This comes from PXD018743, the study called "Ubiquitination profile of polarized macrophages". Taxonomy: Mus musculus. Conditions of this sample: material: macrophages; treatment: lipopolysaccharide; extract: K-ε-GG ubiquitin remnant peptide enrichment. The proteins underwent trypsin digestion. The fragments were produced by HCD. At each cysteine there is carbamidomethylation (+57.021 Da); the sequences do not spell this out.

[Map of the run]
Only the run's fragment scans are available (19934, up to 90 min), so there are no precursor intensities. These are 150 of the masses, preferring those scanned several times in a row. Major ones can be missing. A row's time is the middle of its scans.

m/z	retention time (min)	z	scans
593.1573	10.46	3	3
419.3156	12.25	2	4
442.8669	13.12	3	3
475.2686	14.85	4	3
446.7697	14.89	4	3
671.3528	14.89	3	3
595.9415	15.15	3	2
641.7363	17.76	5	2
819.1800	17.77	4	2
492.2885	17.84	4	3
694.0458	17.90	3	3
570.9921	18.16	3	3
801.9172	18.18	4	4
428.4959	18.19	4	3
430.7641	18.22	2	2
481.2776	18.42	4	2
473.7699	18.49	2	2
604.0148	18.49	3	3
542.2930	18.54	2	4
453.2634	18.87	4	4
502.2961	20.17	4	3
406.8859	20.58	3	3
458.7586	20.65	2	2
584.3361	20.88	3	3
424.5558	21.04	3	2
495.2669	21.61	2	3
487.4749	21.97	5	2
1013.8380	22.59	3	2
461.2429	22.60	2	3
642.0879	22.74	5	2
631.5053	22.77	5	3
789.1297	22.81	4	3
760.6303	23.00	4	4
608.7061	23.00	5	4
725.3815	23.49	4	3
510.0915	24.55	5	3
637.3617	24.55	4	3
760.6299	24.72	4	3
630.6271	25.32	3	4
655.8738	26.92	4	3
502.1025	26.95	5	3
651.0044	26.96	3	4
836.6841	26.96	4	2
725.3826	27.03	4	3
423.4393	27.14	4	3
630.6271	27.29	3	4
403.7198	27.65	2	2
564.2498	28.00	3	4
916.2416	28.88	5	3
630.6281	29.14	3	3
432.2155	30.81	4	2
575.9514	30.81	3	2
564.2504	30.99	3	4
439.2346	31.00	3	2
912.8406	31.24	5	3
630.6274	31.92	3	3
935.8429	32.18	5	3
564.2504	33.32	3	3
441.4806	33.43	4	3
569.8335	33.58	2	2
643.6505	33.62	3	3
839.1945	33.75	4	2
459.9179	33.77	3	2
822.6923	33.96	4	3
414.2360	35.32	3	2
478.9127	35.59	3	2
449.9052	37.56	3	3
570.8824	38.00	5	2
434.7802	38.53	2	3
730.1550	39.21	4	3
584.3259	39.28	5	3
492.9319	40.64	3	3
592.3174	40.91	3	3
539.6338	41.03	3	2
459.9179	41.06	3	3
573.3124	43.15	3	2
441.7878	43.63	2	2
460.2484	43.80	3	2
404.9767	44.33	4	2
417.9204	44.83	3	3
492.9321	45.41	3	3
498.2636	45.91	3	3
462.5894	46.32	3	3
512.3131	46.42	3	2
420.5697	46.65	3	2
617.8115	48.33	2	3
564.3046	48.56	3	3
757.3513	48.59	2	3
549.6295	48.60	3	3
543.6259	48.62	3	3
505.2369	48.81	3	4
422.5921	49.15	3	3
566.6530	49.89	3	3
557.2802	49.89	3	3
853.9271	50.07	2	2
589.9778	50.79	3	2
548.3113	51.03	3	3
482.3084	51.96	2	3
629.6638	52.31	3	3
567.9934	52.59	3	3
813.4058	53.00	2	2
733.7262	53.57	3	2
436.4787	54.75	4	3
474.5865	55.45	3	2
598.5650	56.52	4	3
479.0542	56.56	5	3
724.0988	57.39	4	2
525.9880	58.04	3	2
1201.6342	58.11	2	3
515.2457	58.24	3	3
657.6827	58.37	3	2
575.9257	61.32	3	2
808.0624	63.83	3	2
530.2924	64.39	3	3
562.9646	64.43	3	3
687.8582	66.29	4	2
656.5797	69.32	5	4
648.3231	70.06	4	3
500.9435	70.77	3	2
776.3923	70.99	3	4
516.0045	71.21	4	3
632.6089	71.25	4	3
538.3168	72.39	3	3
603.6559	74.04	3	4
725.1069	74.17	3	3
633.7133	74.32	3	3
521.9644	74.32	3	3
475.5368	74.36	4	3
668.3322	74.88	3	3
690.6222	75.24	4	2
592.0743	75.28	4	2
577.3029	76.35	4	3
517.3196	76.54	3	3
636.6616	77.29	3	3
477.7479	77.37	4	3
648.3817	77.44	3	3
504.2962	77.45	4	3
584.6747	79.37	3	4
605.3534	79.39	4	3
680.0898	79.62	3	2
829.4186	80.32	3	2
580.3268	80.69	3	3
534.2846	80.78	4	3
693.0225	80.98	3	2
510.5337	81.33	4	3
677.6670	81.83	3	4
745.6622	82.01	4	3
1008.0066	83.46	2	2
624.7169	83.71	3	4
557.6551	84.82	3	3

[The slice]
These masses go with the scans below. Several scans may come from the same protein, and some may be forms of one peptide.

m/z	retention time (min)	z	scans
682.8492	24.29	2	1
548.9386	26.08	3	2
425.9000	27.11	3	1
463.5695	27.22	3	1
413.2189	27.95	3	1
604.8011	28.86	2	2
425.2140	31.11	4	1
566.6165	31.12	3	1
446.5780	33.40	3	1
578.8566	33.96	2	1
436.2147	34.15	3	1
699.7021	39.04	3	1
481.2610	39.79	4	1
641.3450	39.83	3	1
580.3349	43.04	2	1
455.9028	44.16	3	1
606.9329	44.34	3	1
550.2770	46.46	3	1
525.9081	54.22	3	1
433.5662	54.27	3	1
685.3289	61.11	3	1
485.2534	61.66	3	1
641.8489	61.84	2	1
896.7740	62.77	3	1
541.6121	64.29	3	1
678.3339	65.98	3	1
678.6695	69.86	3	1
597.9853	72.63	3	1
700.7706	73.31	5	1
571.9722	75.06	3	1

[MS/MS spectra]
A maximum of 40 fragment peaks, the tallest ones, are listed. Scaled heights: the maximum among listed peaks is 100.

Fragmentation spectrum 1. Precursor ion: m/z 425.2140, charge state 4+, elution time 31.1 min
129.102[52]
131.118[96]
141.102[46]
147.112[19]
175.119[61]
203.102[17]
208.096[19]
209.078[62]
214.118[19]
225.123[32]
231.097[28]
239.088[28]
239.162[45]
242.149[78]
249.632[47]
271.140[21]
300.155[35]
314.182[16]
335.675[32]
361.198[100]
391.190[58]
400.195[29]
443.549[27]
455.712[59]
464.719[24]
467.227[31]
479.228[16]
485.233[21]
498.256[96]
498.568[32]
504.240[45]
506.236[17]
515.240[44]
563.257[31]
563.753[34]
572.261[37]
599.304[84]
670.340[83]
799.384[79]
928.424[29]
Fragment assignments:
y1: 175.12
internal-TE-CO: 203.10
b2-NH3: 225.12
internal-TE: 231.10
b2: 242.15
y3(2+): 249.63
y4(2+): 300.16
internal-AK[+114.0429]: 314.18
y5(2+): 335.68
y2: 361.20
y6-H2O(2+): 391.19
y6(2+): 400.20
y7-H2O(2+): 455.71
y7(2+): 464.72
y3: 498.26
b8-NH3(2+): 506.24
y8(2+): 515.24
y9-H2O(2+): 563.26
y9-NH3(2+): 563.75
y9(2+): 572.26
y4: 599.30
y5: 670.34
y6: 799.38
y7: 928.42
Leading candidate: LQAK[+114.0429]NTEEATHWR - 99%
Source protein: Pleckstrin homology domain-containing family M member 1 (Plekhm1, Q7TSI1)

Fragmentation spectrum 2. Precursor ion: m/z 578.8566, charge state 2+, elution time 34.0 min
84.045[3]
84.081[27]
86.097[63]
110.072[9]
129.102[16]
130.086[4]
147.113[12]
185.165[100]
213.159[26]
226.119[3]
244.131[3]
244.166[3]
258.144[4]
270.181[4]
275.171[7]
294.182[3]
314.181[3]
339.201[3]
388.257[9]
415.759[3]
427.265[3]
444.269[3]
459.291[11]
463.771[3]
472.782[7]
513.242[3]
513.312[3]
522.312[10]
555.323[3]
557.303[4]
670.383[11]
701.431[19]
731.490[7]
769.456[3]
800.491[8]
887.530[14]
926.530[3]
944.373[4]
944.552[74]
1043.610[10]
Fragment assignments:
Q-NH3 immonium: 84.05
K-NH3 immonium: 84.08
L/I immonium: 86.10
y1-H2O: 129.10
y1-NH3: 130.09
y1: 147.11
a2: 185.17
b2: 213.16
internal-VGS-H2O: 226.12
internal-VGS: 244.13
y2-NH3: 258.14
b3: 270.18
y2: 275.17
internal-K[+114.0429]A: 314.18
b4-H2O: 339.20
y3: 388.26
internal-K[+114.0429]AL: 427.27
y7(2+): 444.27
y4: 459.29
y8-H2O(2+): 463.77
y8(2+): 472.78
y9-H2O(2+): 513.31
y9(2+): 522.31
internal-K[+114.0429]ALQ: 555.32
y5: 701.43
b7: 769.46
y6: 800.49
y7: 887.53
y8-H2O: 926.53
y8: 944.55
y9: 1043.61
Leading candidate: LVGSVK[+114.0429]ALQK - 99%
Source protein: Pleckstrin homology domain-containing family M member 1 (Plekhm1, Q7TSI1)

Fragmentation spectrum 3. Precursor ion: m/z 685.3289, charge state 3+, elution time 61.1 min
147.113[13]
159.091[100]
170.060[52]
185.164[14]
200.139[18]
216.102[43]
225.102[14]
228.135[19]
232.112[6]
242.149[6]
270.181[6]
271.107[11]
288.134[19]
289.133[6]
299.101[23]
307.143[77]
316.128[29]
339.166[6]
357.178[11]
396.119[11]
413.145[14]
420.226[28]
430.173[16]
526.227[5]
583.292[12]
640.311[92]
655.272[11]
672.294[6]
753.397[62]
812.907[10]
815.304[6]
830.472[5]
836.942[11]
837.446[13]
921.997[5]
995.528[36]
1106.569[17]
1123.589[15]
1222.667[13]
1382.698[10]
Fragment assignments:
y1: 147.11
W immonium: 159.09
internal-NL-CO: 200.14
internal-NL: 228.14
a2: 288.13
y2-H2O: 289.13
y2: 307.14
b2: 316.13
internal-ENL-H2O: 339.17
internal-ENL: 357.18
b3-NH3: 413.15
y3: 420.23
b3: 430.17
b4-NH3: 526.23
y4: 583.29
y5: 640.31
b5-NH3: 655.27
b5: 672.29
y6: 753.40
y12(2+): 812.91
b6-NH3: 815.30
y7: 995.53
y8-NH3: 1106.57
y8: 1123.59
y9: 1222.67
y10: 1382.70
Leading candidate: WENLECVQK[+114.0429]LGYICK - 90%
Source protein: Macrophage mannose receptor 1 (Mrc1, Q61830)

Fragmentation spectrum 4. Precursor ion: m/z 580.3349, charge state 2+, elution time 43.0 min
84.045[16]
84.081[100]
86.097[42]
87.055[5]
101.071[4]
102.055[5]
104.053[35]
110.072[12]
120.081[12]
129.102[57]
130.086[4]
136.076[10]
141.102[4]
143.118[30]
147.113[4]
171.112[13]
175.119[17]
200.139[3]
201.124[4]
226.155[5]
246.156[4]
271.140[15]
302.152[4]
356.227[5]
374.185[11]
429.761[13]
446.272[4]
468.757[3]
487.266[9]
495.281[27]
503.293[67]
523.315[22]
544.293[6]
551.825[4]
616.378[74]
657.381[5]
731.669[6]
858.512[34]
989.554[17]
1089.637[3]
Fragment assignments:
L/I immonium: 86.10
M immonium: 104.05
a2: 143.12
b2: 171.11
y1: 175.12
internal-TV: 201.12
y2: 246.16
b3: 302.15
internal-K[+114.0429]L: 356.23
internal-MK[+114.0429]: 374.19
y7(2+): 429.76
y4: 446.27
internal-LMK[+114.0429]: 487.27
y8(2+): 495.28
y5: 503.29
b4: 544.29
y9(2+): 551.83
y6: 616.38
b5: 657.38
y7: 858.51
y8: 989.55
Leading candidate: GLMK[+114.0429]LGTVAR - 99%
Source protein: Pleckstrin homology domain-containing family M member 1 (Plekhm1, Q7TSI1)

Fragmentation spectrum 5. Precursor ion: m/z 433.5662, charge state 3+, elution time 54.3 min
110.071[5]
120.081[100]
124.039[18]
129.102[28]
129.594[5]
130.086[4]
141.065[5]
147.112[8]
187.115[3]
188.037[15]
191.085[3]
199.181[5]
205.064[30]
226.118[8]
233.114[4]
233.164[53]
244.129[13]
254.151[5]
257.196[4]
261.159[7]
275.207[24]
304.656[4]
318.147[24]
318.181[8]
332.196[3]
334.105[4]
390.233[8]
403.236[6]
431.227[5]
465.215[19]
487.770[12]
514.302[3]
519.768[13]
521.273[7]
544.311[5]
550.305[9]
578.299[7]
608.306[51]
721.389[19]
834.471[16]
Fragment assignments:
F immonium: 120.08
y1-H2O: 129.10
y2-NH3(2+): 129.59
y1-NH3: 130.09
y1: 147.11
internal-GM[+15.9949]: 205.06
a2: 233.16
internal-DK: 244.13
y2-H2O: 257.20
b2: 261.16
y2: 275.21
y5(2+): 304.66
internal-IGM[+15.9949]: 318.15
b3: 318.18
internal-SMD: 334.11
y3: 390.23
b4: 465.22
y9-CH4SO(2+): 487.77
b5-CH4SO: 514.30
y9(2+): 519.77
y4: 521.27
a5: 550.31
b5: 578.30
y5: 608.31
y6: 721.39
y7: 834.47
Leading candidate: FIGM[+15.9949]LISMDKK - 99%
Source protein: Macrophage mannose receptor 1 (Mrc1, Q61830)

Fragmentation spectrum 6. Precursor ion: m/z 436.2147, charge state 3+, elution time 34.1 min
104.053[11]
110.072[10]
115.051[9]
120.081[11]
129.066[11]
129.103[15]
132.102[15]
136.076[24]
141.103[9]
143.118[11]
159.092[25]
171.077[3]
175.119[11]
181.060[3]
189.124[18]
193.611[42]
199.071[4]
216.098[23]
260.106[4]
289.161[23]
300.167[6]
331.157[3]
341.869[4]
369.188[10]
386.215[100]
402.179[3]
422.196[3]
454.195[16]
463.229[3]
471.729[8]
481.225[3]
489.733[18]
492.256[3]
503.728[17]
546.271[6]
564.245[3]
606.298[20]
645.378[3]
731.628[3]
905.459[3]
Fragment assignments:
internal-GG: 115.05
Y immonium: 136.08
W immonium: 159.09
y1: 175.12
y4(2+): 193.61
b2-NH3: 199.07
b2: 216.10
y3: 289.16
internal-GK[+114.0429]: 300.17
y4-NH3: 369.19
y4: 386.22
b3: 402.18
internal-K[+114.0429]GY: 463.23
y9(2+): 546.27
y6: 606.30
y8: 905.46
Leading candidate: TNWGK[+114.0429]GYPGGR - 99%
Source protein: Macrophage mannose receptor 1 (Mrc1, Q61830)

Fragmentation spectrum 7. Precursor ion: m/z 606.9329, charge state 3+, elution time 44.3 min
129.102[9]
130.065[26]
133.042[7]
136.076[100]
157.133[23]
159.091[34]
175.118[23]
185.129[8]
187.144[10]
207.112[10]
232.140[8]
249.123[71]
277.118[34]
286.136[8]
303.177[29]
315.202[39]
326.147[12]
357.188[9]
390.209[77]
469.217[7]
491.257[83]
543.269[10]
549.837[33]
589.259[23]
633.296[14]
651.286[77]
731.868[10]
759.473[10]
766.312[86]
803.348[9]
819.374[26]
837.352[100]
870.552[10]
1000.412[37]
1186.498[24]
Fragment assignments:
C(cam) immonium: 133.04
Y immonium: 136.08
W immonium: 159.09
y1: 175.12
y2: 232.14
a2: 249.12
b2: 277.12
y3: 303.18
y6(2+): 326.15
internal-NK[+114.0429]: 357.19
y4: 390.21
y5: 491.26
internal-NK[+114.0429]W: 543.27
b4: 633.30
y6: 651.29
y7: 766.31
b5: 819.37
y8: 837.35
y9: 1000.41
y10: 1186.50
Leading candidate: FENK[+114.0429]WYADCTSAGR - 99%
Source protein: Macrophage mannose receptor 1 (Mrc1, Q61830)

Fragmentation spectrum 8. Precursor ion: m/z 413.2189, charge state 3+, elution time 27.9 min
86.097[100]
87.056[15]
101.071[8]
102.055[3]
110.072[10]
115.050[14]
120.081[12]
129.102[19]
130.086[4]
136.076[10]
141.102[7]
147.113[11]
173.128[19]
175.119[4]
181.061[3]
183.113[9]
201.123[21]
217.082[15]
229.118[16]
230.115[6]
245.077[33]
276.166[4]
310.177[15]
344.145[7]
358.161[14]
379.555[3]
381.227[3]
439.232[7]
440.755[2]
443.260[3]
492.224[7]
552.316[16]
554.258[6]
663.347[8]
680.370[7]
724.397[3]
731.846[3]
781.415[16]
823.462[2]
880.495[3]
Fragment assignments:
L/I immonium: 86.10
Q immonium: 101.07
E immonium: 102.06
y1-H2O: 129.10
y1-NH3: 130.09
Y immonium: 136.08
y1: 147.11
a2: 201.12
internal-DE-CO: 217.08
b2: 229.12
internal-TQ: 230.12
internal-DE: 245.08
y2: 310.18
internal-DEV: 344.15
b3: 358.16
y6(2+): 440.76
y3: 552.32
y8-NH3(2+): 554.26
y4-NH3: 663.35
y4: 680.37
y5: 781.42
y6: 880.50
Leading candidate: IDEVTQK[+114.0429]YK - 99%
Source protein: HAUS augmin-like complex subunit 7 (Haus7, Q8BKT8)

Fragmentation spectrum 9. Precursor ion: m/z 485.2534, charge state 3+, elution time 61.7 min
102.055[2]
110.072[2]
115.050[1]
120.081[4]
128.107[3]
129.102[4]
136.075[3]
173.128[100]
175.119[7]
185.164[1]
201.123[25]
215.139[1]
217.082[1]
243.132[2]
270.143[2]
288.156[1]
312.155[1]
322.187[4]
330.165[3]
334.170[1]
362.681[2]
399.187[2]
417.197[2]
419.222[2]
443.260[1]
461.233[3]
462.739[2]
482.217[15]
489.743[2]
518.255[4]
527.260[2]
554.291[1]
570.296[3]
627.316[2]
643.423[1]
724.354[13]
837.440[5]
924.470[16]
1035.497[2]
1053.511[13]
Fragment assignments:
E immonium: 102.06
F immonium: 120.08
a2: 173.13
y1: 175.12
b2: 201.12
internal-LE-CO: 215.14
internal-ES: 217.08
internal-LE: 243.13
b3-H2O: 270.14
b3: 288.16
internal-SLE-H2O: 312.16
y2: 322.19
internal-SLE: 330.17
y4(2+): 362.68
internal-SLES: 417.20
y5(2+): 419.22
internal-SLK[+114.0429]: 443.26
y6(2+): 462.74
y3: 482.22
y7-H2O(2+): 518.26
y7(2+): 527.26
y9(2+): 627.32
y4: 724.35
y5: 837.44
y6: 924.47
y7-H2O: 1035.50
y7: 1053.51
Leading candidate: SLSLESLK[+114.0429]CFR - 99%
Source protein: Pleckstrin homology domain-containing family M member 1 (Plekhm1, Q7TSI1)

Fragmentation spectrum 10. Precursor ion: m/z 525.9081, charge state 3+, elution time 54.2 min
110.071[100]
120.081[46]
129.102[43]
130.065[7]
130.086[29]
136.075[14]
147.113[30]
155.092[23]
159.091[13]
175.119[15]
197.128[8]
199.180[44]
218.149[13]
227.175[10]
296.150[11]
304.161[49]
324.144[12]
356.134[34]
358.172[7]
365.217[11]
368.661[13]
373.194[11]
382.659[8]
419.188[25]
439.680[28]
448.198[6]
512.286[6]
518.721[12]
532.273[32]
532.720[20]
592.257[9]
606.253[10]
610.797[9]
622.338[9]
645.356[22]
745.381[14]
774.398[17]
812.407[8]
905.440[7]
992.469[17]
Fragment assignments: -
Leading candidate: no reliable match

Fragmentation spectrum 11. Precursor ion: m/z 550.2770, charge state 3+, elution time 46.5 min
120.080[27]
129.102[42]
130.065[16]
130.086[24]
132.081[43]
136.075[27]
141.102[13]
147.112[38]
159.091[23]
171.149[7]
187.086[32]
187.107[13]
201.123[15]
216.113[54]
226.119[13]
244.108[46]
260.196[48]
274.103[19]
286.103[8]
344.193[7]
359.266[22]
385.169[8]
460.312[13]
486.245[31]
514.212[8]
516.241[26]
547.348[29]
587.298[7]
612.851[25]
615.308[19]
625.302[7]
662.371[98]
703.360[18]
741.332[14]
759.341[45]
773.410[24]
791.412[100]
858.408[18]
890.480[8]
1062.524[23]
Fragment assignments:
y1-H2O: 129.10
y1-NH3: 130.09
y1: 147.11
W immonium: 159.09
internal-TV: 201.12
a2: 216.11
b2: 244.11
y2: 260.20
internal-TGD: 274.10
internal-K[+114.0429]T: 344.19
y3: 359.27
y4: 460.31
b3: 486.25
internal-K[+114.0429]TGD: 516.24
y5: 547.35
b4: 587.30
y6: 662.37
y12(2+): 703.36
b6-H2O: 741.33
b6: 759.34
y7-H2O: 773.41
y7: 791.41
b7: 858.41
y8: 890.48
y10: 1062.52
Leading candidate: GWK[+114.0429]TGDVEDSTVLK - 99%
Source protein: FAS-associated factor 1 (Faf1, P54731)

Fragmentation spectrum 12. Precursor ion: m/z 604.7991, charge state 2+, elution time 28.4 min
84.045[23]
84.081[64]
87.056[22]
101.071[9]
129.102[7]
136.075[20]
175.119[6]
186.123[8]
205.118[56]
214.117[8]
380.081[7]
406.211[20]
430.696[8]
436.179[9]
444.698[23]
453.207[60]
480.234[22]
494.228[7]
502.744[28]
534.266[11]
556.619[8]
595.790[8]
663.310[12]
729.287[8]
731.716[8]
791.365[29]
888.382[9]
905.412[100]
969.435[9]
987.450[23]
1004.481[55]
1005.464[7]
Fragment assignments:
E-H2O immonium: 84.05
N immonium: 87.06
Q immonium: 101.07
Y immonium: 136.08
internal-NV-CO: 186.12
y2: 205.12
internal-NV: 214.12
b2: 406.21
b6-NH3(2+): 444.70
b6(2+): 453.21
b7-NH3(2+): 494.23
b7(2+): 502.74
b3: 534.27
parent-H2O(2+): 595.79
b4: 663.31
b5: 791.37
b6-NH3: 888.38
b6: 905.41
b7-NH3: 987.45
b7: 1004.48
Leading candidate: K[+114.0429]YQEQNVVS - 99%
Source protein: Pleckstrin homology domain-containing family M member 1 (Plekhm1, Q7TSI1)

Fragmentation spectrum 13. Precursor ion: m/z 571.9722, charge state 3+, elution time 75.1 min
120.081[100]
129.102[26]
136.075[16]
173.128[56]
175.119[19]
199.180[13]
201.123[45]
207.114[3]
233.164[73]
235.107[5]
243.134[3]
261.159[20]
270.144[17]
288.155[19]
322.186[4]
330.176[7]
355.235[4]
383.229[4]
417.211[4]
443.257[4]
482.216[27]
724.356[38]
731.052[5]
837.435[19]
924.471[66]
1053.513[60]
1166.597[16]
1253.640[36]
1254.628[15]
Against scan 9, this peptide measures about 260.16 Da heavier. Shared peaks include scan 9's y1, y2, y3, y4, y5, y6 and y7.
Fragment assignments:
F immonium: 120.08
internal-SL-CO: 173.13
y1: 175.12
internal-SL: 201.12
internal-FS-CO: 207.11
a2: 233.16
internal-FS: 235.11
internal-LE: 243.13
b2: 261.16
internal-SLS-H2O: 270.14
internal-SLS: 288.16
y2: 322.19
b3-H2O: 330.18
internal-SLK[+114.0429]: 443.26
y3: 482.22
y4: 724.36
y5: 837.44
y6: 924.47
y7: 1053.51
y8: 1166.60
y9: 1253.64
Leading candidate: IFSLSLESLK[+114.0429]CFR - 99%
Source protein: Pleckstrin homology domain-containing family M member 1 (Plekhm1, Q7TSI1)

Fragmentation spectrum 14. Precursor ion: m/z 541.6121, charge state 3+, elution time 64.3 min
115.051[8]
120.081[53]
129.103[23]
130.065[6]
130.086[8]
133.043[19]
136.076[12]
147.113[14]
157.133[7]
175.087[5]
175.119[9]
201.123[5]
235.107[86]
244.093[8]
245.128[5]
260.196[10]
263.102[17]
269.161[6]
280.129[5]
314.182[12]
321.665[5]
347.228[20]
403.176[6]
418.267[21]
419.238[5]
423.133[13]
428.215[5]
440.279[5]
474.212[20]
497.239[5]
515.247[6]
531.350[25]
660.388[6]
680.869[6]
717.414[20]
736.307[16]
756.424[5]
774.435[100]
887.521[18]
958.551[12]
Fragment assignments:
internal-GG: 115.05
F immonium: 120.08
y1-H2O: 129.10
y1-NH3: 130.09
C(cam) immonium: 133.04
y1: 147.11
y4-NH3(2+): 201.12
a2: 235.11
internal-GGE: 244.09
y2: 260.20
b2: 263.10
internal-K[+114.0429]A: 314.18
y3: 347.23
internal-CK[+114.0429]: 403.18
y4: 418.27
b3: 423.13
internal-CK[+114.0429]A: 474.21
y5: 531.35
y6: 660.39
y12(2+): 680.87
y7: 717.41
b5: 736.31
y8-H2O: 756.42
y8: 774.44
y9: 887.52
y10: 958.55
Leading candidate: DFCK[+114.0429]AIGGELASIK - 99%
Source protein: Macrophage mannose receptor 1 (Mrc1, Q61830)

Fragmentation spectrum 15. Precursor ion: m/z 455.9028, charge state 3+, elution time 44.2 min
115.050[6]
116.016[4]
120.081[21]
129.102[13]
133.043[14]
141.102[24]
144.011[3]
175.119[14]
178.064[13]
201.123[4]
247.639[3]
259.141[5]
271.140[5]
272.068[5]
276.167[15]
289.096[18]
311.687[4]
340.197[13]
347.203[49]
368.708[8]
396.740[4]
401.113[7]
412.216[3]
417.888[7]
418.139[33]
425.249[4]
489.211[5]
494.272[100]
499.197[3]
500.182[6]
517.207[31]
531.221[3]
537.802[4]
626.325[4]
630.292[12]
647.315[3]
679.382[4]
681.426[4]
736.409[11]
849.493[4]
Fragment assignments:
F immonium: 120.08
a1: 133.04
y1: 175.12
y4(2+): 247.64
y2-NH3: 259.14
b2-NH3: 272.07
y2: 276.17
b2: 289.10
y3: 347.20
y5(2+): 368.71
b3-NH3: 401.11
b3: 418.14
y6(2+): 425.25
a4: 489.21
y4: 494.27
b4-H2O: 499.20
b4-NH3: 500.18
b4: 517.21
b5: 630.29
y5: 736.41
y6: 849.49
Leading candidate: CQEVLK[+114.0429]FATR - 99%
Source protein: Pleckstrin homology domain-containing family M member 1 (Plekhm1, Q7TSI1)

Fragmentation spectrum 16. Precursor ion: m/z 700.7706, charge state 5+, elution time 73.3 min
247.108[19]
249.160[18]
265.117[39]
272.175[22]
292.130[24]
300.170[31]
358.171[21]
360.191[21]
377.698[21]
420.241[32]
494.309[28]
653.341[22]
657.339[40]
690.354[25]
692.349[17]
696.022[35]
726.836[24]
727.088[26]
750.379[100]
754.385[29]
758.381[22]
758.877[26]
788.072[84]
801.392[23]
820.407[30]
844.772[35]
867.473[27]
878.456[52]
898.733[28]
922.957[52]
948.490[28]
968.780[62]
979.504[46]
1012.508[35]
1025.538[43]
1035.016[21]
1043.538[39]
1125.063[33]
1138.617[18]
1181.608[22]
Fragment assignments:
a2: 272.18
internal-YQ: 292.13
b2: 300.17
internal-NKD: 358.17
b6(2+): 377.70
y17(3+): 653.34
b5: 657.34
y6: 692.35
y18(3+): 696.02
y19(3+): 750.38
b6: 754.39
y13(2+): 758.38
y13(2+) iso1: 758.88
y20(3+): 788.07
y7: 820.41
y22(3+): 844.77
b7: 867.47
y23(3+): 878.46
y16(2+): 922.96
y25(3+): 948.49
y17(2+): 979.50
b9: 1025.54
y18-NH3(2+): 1035.02
y18(2+): 1043.54
y19(2+): 1125.06
b10: 1138.62
y20(2+): 1181.61
Leading candidate: LWNKDPLTGILYQINSKSALTWHQARASCK - 90%
Source protein: Macrophage mannose receptor 1 (Mrc1, Q61830)

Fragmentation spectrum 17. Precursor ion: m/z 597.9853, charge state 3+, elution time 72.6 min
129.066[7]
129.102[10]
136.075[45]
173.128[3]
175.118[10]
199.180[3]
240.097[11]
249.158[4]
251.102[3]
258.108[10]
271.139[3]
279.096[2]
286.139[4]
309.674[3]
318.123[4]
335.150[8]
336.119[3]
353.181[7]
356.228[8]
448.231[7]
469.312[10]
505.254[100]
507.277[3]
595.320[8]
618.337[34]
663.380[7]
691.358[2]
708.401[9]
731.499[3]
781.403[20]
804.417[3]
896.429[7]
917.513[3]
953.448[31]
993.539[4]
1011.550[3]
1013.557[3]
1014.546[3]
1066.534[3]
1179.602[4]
Fragment assignments:
Y immonium: 136.08
y1: 175.12
b2-H2O: 240.10
internal-DY-CO: 251.10
b2: 258.11
internal-DY: 279.10
internal-LGD: 286.14
y5(2+): 309.67
y2-NH3: 318.12
y2: 335.15
internal-GDY: 336.12
b3-H2O: 353.18
internal-LK[+114.0429]: 356.23
y3: 448.23
internal-LK[+114.0429]L: 469.31
y4: 505.25
b4-H2O: 595.32
y5: 618.34
b5-H2O: 708.40
y6: 781.40
y7: 896.43
y8: 953.45
b8-H2O: 993.54
b8: 1011.55
y9: 1066.53
y10: 1179.60
Leading candidate: EQLK[+114.0429]LLGDYLGLCR - 99%
Source protein: Pleckstrin homology domain-containing family M member 1 (Plekhm1, Q7TSI1)

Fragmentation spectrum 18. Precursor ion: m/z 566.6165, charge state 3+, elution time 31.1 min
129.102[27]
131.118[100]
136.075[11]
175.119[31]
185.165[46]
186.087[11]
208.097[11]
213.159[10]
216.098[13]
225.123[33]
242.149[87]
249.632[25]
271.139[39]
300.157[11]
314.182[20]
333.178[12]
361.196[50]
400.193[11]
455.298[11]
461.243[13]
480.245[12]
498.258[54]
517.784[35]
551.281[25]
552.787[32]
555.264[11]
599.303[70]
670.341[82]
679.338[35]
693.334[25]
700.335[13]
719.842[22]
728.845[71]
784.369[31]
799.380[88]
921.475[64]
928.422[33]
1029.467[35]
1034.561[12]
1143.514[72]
Same neutral mass as scan 1, in a different charge state and at about the same time. Shared peaks include that scan's y3, y3(2+), y4, y4(2+), y5, y6, y6(2+) and y7.
Fragment assignments:
y1: 175.12
internal-NT: 216.10
b2-NH3: 225.12
b2: 242.15
y3(2+): 249.63
y4(2+): 300.16
internal-AK[+114.0429]: 314.18
y2: 361.20
y6(2+): 400.19
y3-H2O: 480.25
y3: 498.26
y4: 599.30
y5: 670.34
y10(2+): 693.33
y11-H2O(2+): 719.84
y11(2+): 728.85
y12-NH3(2+): 784.37
y6: 799.38
y7: 928.42
y8: 1029.47
y9: 1143.51
Leading candidate: LQAK[+114.0429]NTEEATHWR - 99%
Source protein: Pleckstrin homology domain-containing family M member 1 (Plekhm1, Q7TSI1)

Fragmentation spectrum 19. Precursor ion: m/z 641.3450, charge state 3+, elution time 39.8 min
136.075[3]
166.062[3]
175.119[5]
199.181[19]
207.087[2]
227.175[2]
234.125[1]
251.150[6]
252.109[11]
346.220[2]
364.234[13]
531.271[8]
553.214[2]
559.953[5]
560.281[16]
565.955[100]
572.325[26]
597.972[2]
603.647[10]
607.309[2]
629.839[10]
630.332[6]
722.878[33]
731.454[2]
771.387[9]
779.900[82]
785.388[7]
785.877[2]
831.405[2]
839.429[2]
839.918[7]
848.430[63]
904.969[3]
Fragment assignments:
y1: 175.12
a2: 199.18
b2: 227.18
internal-IH: 251.15
internal-HN: 252.11
b3-H2O: 346.22
b3: 364.23
y4: 531.27
internal-HNWD: 553.21
y12(3+): 565.96
y8(2+): 572.33
y13(3+): 603.65
y9(2+): 629.84
y10(2+): 722.88
y11-NH3(2+): 771.39
y11(2+): 779.90
y12-H2O(2+): 839.43
y12-NH3(2+): 839.92
y12(2+): 848.43
y13(2+): 904.97
Leading candidate: IIHNWDLTK[+114.0429]RPVCR - 99%
Source protein: Pleckstrin homology domain-containing family M member 1 (Plekhm1, Q7TSI1)

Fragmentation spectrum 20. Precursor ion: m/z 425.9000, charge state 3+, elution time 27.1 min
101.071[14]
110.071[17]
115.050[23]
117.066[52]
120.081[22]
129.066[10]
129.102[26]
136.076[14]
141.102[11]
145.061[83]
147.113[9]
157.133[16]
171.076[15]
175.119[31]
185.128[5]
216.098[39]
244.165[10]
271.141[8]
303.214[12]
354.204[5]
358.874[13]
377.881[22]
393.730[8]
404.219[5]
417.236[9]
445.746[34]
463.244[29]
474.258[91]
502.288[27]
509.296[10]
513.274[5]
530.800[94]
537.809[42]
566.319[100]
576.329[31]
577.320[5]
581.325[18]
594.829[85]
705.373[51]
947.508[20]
Fragment assignments:
internal-GA-CO: 101.07
a2: 117.07
internal-GA: 129.07
b2: 145.06
internal-AL-CO: 157.13
y1: 175.12
internal-AL: 185.13
b3: 216.10
y2: 303.21
y7(3+): 354.20
y8(3+): 377.88
y3: 463.24
y6(2+): 474.26
y7(2+): 530.80
y8(2+): 566.32
y4: 576.33
y9(2+): 594.83
y5: 705.37
y6: 947.51
Leading candidate: SGALK[+114.0429]ELCKR - 99%
Source protein: Pleckstrin homology domain-containing family M member 1 (Plekhm1, Q7TSI1)

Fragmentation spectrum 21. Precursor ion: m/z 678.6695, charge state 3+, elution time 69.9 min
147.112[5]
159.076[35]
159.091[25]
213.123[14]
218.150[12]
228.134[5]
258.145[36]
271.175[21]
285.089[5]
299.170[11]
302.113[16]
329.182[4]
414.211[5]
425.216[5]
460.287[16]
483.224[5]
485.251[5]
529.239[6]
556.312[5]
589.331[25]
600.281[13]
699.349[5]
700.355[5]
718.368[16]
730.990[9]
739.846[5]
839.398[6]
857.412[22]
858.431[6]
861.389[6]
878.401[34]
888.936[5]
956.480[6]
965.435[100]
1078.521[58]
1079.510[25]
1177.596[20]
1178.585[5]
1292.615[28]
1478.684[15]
Fragment assignments:
y1: 147.11
b2: 159.08
W immonium: 159.09
y2: 218.15
internal-GVA: 228.13
b3: 258.15
internal-AGGL: 299.17
internal-WD: 302.11
b4: 329.18
internal-GGLW: 414.21
b6-H2O: 425.22
y3: 460.29
y7(2+): 483.22
b7: 556.31
y4: 589.33
y5-H2O: 700.36
y5: 718.37
y11(2+): 739.85
b9-H2O: 839.40
b9: 857.41
y6-NH3: 861.39
y6: 878.40
y15(2+): 888.94
b10: 956.48
y7: 965.44
y8: 1078.52
y9: 1177.60
y10: 1292.62
y11: 1478.68
Leading candidate: TGVAGGLWDVLSCEEK[+114.0429]AK - 99%
Source protein: Macrophage mannose receptor 1 (Mrc1, Q61830)

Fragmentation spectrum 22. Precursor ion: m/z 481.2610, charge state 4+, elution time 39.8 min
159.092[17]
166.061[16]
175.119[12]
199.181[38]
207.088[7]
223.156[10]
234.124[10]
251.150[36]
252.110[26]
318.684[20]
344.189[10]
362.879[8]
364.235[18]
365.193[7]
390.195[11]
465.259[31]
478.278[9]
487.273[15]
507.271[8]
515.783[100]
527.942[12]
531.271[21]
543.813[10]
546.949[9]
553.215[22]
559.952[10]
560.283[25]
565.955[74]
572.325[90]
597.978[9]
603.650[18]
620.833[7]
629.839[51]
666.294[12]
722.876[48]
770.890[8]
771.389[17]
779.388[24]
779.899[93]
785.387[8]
Same neutral mass as scan 19, in a different charge state and at about the same time. Recurring here: that scan's y1, y4, y8(2+), y9(2+), y10(2+), y11(2+), y12(3+) and y13(3+).
Fragment assignments:
W immonium: 159.09
y1: 175.12
a2: 199.18
internal-IH-CO: 223.16
internal-IH: 251.15
internal-HN: 252.11
y5(2+): 344.19
b3: 364.24
internal-IHN: 365.19
b6(2+): 390.20
y6(2+): 465.26
b4: 478.28
y7-NH3(2+): 507.27
y7(2+): 515.78
y4: 531.27
internal-HNWD: 553.22
y12(3+): 565.96
y8(2+): 572.33
y13(3+): 603.65
y9-H2O(2+): 620.83
y9(2+): 629.84
y10(2+): 722.88
y11-H2O(2+): 770.89
y11-NH3(2+): 771.39
b6: 779.39
y11(2+): 779.90
Leading candidate: IIHNWDLTK[+114.0429]RPVCR - 99%
Source protein: Pleckstrin homology domain-containing family M member 1 (Plekhm1, Q7TSI1)

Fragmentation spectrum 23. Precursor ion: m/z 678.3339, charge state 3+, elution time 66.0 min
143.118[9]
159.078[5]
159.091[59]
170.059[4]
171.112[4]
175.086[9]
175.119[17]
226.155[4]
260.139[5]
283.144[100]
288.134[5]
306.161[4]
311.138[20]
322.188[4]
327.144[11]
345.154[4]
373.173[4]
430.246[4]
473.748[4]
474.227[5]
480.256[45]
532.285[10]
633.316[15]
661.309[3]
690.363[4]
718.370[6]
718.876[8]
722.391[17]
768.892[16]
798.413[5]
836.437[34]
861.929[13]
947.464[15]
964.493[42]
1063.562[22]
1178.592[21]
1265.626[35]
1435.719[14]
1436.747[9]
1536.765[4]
Fragment assignments:
internal-GL-CO: 143.12
internal-TG: 159.08
W immonium: 159.09
internal-GL: 171.11
y1: 175.12
internal-WT-CO: 260.14
a2: 283.14
internal-WT: 288.13
b2: 311.14
y2: 322.19
internal-WTG-H2O: 327.14
internal-WTG: 345.15
internal-GLSD: 373.17
y7-H2O(2+): 473.75
y4: 480.26
y8(2+): 532.29
y10(2+): 633.32
y12(2+): 718.37
y12(2+) iso1: 718.88
y5: 722.39
y13(2+): 768.89
y6: 836.44
y14(2+): 861.93
y7-NH3: 947.46
y7: 964.49
y8: 1063.56
y9: 1178.59
y10: 1265.63
y12: 1435.72
y13: 1536.77
Leading candidate: YFWTGLSDVQNK[+114.0429]GTFR - 99%
Source protein: Macrophage mannose receptor 1 (Mrc1, Q61830)

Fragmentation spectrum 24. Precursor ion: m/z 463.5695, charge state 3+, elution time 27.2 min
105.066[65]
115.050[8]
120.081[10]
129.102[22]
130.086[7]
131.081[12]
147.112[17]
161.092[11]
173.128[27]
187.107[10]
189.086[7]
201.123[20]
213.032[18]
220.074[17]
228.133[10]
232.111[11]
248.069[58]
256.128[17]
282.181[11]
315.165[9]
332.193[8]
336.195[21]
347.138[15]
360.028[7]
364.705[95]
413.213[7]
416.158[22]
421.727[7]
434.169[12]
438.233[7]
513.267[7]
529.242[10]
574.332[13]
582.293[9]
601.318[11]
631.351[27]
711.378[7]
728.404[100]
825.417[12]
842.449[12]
Fragment assignments:
y1-H2O: 129.10
y1-NH3: 130.09
y1: 147.11
internal-VS: 187.11
y2-NH3: 201.12
a2: 220.07
internal-LN: 228.13
b2: 248.07
y3-NH3: 315.17
y3: 332.19
b3: 347.14
y6(2+): 364.71
y7-NH3(2+): 413.21
b4-H2O: 416.16
y7(2+): 421.73
b4: 434.17
y9-NH3(2+): 513.27
b5-H2O: 529.24
y4: 574.33
y5: 631.35
y6-NH3: 711.38
y6: 728.40
y7-NH3: 825.42
y7: 842.45
Leading candidate: SCVSLNPGK[+114.0429]NAK - 99%
Source protein: Macrophage mannose receptor 1 (Mrc1, Q61830)

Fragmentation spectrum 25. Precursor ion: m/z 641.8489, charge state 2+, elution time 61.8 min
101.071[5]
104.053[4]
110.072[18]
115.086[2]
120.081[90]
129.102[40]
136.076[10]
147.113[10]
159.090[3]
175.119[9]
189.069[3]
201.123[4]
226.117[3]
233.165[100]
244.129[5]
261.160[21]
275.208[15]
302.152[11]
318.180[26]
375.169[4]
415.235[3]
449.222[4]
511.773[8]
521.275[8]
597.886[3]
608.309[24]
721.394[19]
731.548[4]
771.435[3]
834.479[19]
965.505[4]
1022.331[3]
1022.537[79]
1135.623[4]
Relative to scan 5, this peptide measures about 15.99 Da lighter. The peaks in common include that scan's b2, b3, y1, y2, y4, y5, y6 and y7. Moved by the same mass, divided by the ion's charge: scan 5's b4 to 449.22, y9(2+) to 511.77.
Fragment assignments:
M immonium: 104.05
F immonium: 120.08
y1-H2O: 129.10
y1: 147.11
internal-GM: 189.07
internal-IS: 201.12
a2: 233.17
internal-DK: 244.13
b2: 261.16
y2: 275.21
internal-IGM: 302.15
b3: 318.18
internal-MDK: 375.17
internal-IGML: 415.24
b4: 449.22
y9(2+): 511.77
y4: 521.28
y5: 608.31
y6: 721.39
y7: 834.48
y8: 965.51
y9: 1022.54
y10: 1135.62
Leading candidate: FIGMLISMDKK - 99%
Source protein: Macrophage mannose receptor 1 (Mrc1, Q61830)

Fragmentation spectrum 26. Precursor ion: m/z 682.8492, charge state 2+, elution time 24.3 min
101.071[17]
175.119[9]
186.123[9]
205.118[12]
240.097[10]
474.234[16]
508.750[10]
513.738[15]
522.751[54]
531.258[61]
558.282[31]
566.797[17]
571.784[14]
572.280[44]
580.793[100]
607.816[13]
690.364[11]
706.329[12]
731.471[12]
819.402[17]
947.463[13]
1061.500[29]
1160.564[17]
Against scan 12, this peptide measures about 156.10 Da heavier. Shared peaks include scan 12's y2. Moved by the same mass, divided by the ion's charge: that scan's b3 to 690.36 (b4 here), b4 to 819.40 (b5 here), b5 to 947.46 (b6 here), b6 to 1061.50 (b7 here), b6(2+) to 531.26 (b7(2+) here).
Fragment assignments:
Q immonium: 101.07
y2: 205.12
b6(2+): 474.23
b7-NH3(2+): 522.75
b7(2+): 531.26
b8-H2O(2+): 571.78
b8-NH3(2+): 572.28
b8(2+): 580.79
b4: 690.36
b5: 819.40
b6: 947.46
b7: 1061.50
b8: 1160.56
Leading candidate: RK[+114.0429]YQEQNVVS - 99%
Source protein: Pleckstrin homology domain-containing family M member 1 (Plekhm1, Q7TSI1)

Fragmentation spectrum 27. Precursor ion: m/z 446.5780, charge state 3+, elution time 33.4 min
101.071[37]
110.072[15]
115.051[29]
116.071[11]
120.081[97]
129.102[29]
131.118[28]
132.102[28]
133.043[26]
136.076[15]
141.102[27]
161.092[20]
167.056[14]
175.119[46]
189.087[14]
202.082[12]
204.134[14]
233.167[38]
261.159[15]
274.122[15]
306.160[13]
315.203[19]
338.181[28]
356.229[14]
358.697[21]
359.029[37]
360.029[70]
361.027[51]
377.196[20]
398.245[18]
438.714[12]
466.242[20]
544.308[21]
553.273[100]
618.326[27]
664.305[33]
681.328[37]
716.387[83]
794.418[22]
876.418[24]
Fragment assignments:
Q immonium: 101.07
Y immonium: 136.08
a2: 161.09
y1: 175.12
b2: 189.09
y2: 338.18
y3: 466.24
b4: 544.31
y4: 553.27
y5-NH3: 664.31
y5: 681.33
y6: 794.42
Leading candidate: TSK[+114.0429]LLQSQYR - 99%
Source protein: Rho guanine nucleotide exchange factor 7 (Arhgef7, Q9ES28)

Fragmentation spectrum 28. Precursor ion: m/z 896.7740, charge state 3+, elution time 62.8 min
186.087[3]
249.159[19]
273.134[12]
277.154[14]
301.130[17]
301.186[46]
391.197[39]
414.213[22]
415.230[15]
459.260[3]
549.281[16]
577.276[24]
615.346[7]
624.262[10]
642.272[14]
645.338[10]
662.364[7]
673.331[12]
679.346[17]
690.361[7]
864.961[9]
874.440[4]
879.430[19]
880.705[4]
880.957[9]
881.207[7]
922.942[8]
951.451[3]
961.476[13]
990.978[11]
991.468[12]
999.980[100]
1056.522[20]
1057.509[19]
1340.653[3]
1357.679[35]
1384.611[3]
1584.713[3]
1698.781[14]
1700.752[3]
Fragment assignments:
a2: 249.16
internal-NW-CO: 273.13
b2: 277.15
internal-NW: 301.13
y3: 301.19
b3: 391.20
internal-LNW: 414.21
y4: 415.23
a4: 549.28
b4: 577.28
y6: 615.35
a5: 662.36
b5-NH3: 673.33
y12(2+): 679.35
b5: 690.36
y8: 874.44
y16(2+): 879.43
y17(2+): 922.94
y18(2+): 951.45
y9: 961.48
y19-H2O(2+): 990.98
y19-NH3(2+): 991.47
y19(2+): 999.98
y20(2+): 1056.52
y12-NH3: 1340.65
y12: 1357.68
Leading candidate: YLNWLPGSPSSEPGK[+114.0429]SCVSLNPGK - 99%
Source protein: Macrophage mannose receptor 1 (Mrc1, Q61830)

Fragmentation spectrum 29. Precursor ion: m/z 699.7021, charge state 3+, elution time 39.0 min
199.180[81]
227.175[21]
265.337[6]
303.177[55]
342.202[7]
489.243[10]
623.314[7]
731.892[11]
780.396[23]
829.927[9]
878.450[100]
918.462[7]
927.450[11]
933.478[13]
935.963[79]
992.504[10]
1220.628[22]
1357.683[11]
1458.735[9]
Fragment assignments:
a2: 199.18
b2: 227.18
y2: 303.18
b3: 342.20
y4: 489.24
internal-PVTTHS: 623.31
y13(2+): 780.40
y14(2+): 829.93
y15(2+): 878.45
y16-NH3(2+): 927.45
y7: 933.48
y16(2+): 935.96
y17(2+): 992.50
y10: 1220.63
y11: 1357.68
y12: 1458.74
Leading candidate: IIDPVTTHSSITTK[+114.0429]ADQR - 99%
Source protein: Macrophage mannose receptor 1 (Mrc1, Q61830)

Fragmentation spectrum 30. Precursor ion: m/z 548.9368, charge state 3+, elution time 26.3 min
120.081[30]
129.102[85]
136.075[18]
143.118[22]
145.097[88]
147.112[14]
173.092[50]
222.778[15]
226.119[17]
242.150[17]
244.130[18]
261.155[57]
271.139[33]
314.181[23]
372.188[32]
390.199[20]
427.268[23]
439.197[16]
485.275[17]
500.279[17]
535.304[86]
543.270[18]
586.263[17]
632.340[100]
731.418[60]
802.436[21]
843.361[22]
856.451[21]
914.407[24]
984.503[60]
Fragment assignments:
F immonium: 120.08
y1-H2O: 129.10
a2: 145.10
y1: 147.11
b2: 173.09
y2-NH3: 244.13
y2: 261.16
y3-H2O: 372.19
y3: 390.20
b4: 439.20
parent-NH3(3+): 543.27
b5: 586.26
y4: 632.34
y5: 731.42
y6: 802.44
b7: 843.36
b8: 914.41
Leading candidate: TAEHFQEAVK[+114.0429]ENK - 99%
Source protein: 45 kDa calcium-binding protein (Sdf4, Q61112)

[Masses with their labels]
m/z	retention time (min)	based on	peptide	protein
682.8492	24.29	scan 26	RK[+114.0429]YQEQNVVS	Plekhm1
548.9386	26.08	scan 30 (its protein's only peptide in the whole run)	TAEHFQEAVK[+114.0429]ENK	Sdf4 (rests on one peptide)
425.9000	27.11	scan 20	SGALK[+114.0429]ELCKR	Plekhm1
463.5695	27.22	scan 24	SCVSLNPGK[+114.0429]NAK	Mrc1
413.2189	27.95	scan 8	IDEVTQK[+114.0429]YK	Haus7
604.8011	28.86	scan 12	K[+114.0429]YQEQNVVS	Plekhm1
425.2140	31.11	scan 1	LQAK[+114.0429]NTEEATHWR	Plekhm1
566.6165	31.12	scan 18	LQAK[+114.0429]NTEEATHWR	Plekhm1
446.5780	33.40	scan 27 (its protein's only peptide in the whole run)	TSK[+114.0429]LLQSQYR	Arhgef7 (rests on one peptide)
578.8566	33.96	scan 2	LVGSVK[+114.0429]ALQK	Plekhm1
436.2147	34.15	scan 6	TNWGK[+114.0429]GYPGGR	Mrc1
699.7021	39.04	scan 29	IIDPVTTHSSITTK[+114.0429]ADQR	Mrc1
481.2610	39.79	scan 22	IIHNWDLTK[+114.0429]RPVCR	Plekhm1
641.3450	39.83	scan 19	IIHNWDLTK[+114.0429]RPVCR	Plekhm1
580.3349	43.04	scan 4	GLMK[+114.0429]LGTVAR	Plekhm1
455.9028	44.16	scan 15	CQEVLK[+114.0429]FATR	Plekhm1
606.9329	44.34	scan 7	FENK[+114.0429]WYADCTSAGR	Mrc1
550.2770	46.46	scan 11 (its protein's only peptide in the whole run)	GWK[+114.0429]TGDVEDSTVLK	Faf1 (rests on one peptide)
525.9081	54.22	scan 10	not assigned	-
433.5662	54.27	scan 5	FIGM[+15.9949]LISMDKK	Mrc1
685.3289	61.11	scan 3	WENLECVQK[+114.0429]LGYICK	Mrc1
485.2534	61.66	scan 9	SLSLESLK[+114.0429]CFR	Plekhm1
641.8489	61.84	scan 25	FIGMLISMDKK	Mrc1
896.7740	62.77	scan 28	YLNWLPGSPSSEPGK[+114.0429]SCVSLNPGK	Mrc1
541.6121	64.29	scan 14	DFCK[+114.0429]AIGGELASIK	Mrc1
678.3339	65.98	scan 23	YFWTGLSDVQNK[+114.0429]GTFR	Mrc1
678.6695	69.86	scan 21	TGVAGGLWDVLSCEEK[+114.0429]AK	Mrc1
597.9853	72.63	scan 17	EQLK[+114.0429]LLGDYLGLCR	Plekhm1
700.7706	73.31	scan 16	LWNKDPLTGILYQINSKSALTWHQARASCK	Mrc1
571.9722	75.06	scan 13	IFSLSLESLK[+114.0429]CFR	Plekhm1

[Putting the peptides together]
- Scans 1, 2, 4, 9, 12, 13, 15, 17, 18, 19, 20, 22 and 26: 11 peptides of Pleckstrin homology domain-containing family M member 1 (Plekhm1, Q7TSI1). These scans cover residues 21-30, 551-560, 720-732, 775-787, 815-824, 889-902, 941-964 and 1065-1074 of its 1074 residues.
- Scans 3, 5, 6, 7, 14, 16, 21, 23, 24, 25, 28 and 29: 11 peptides of Macrophage mannose receptor 1 (Mrc1, Q61830). These scans cover residues 174-187, 219-248, 300-341, 562-577, 605-622, 678-691, 861-871, 1030-1040 and 1359-1376 of its 1456 residues.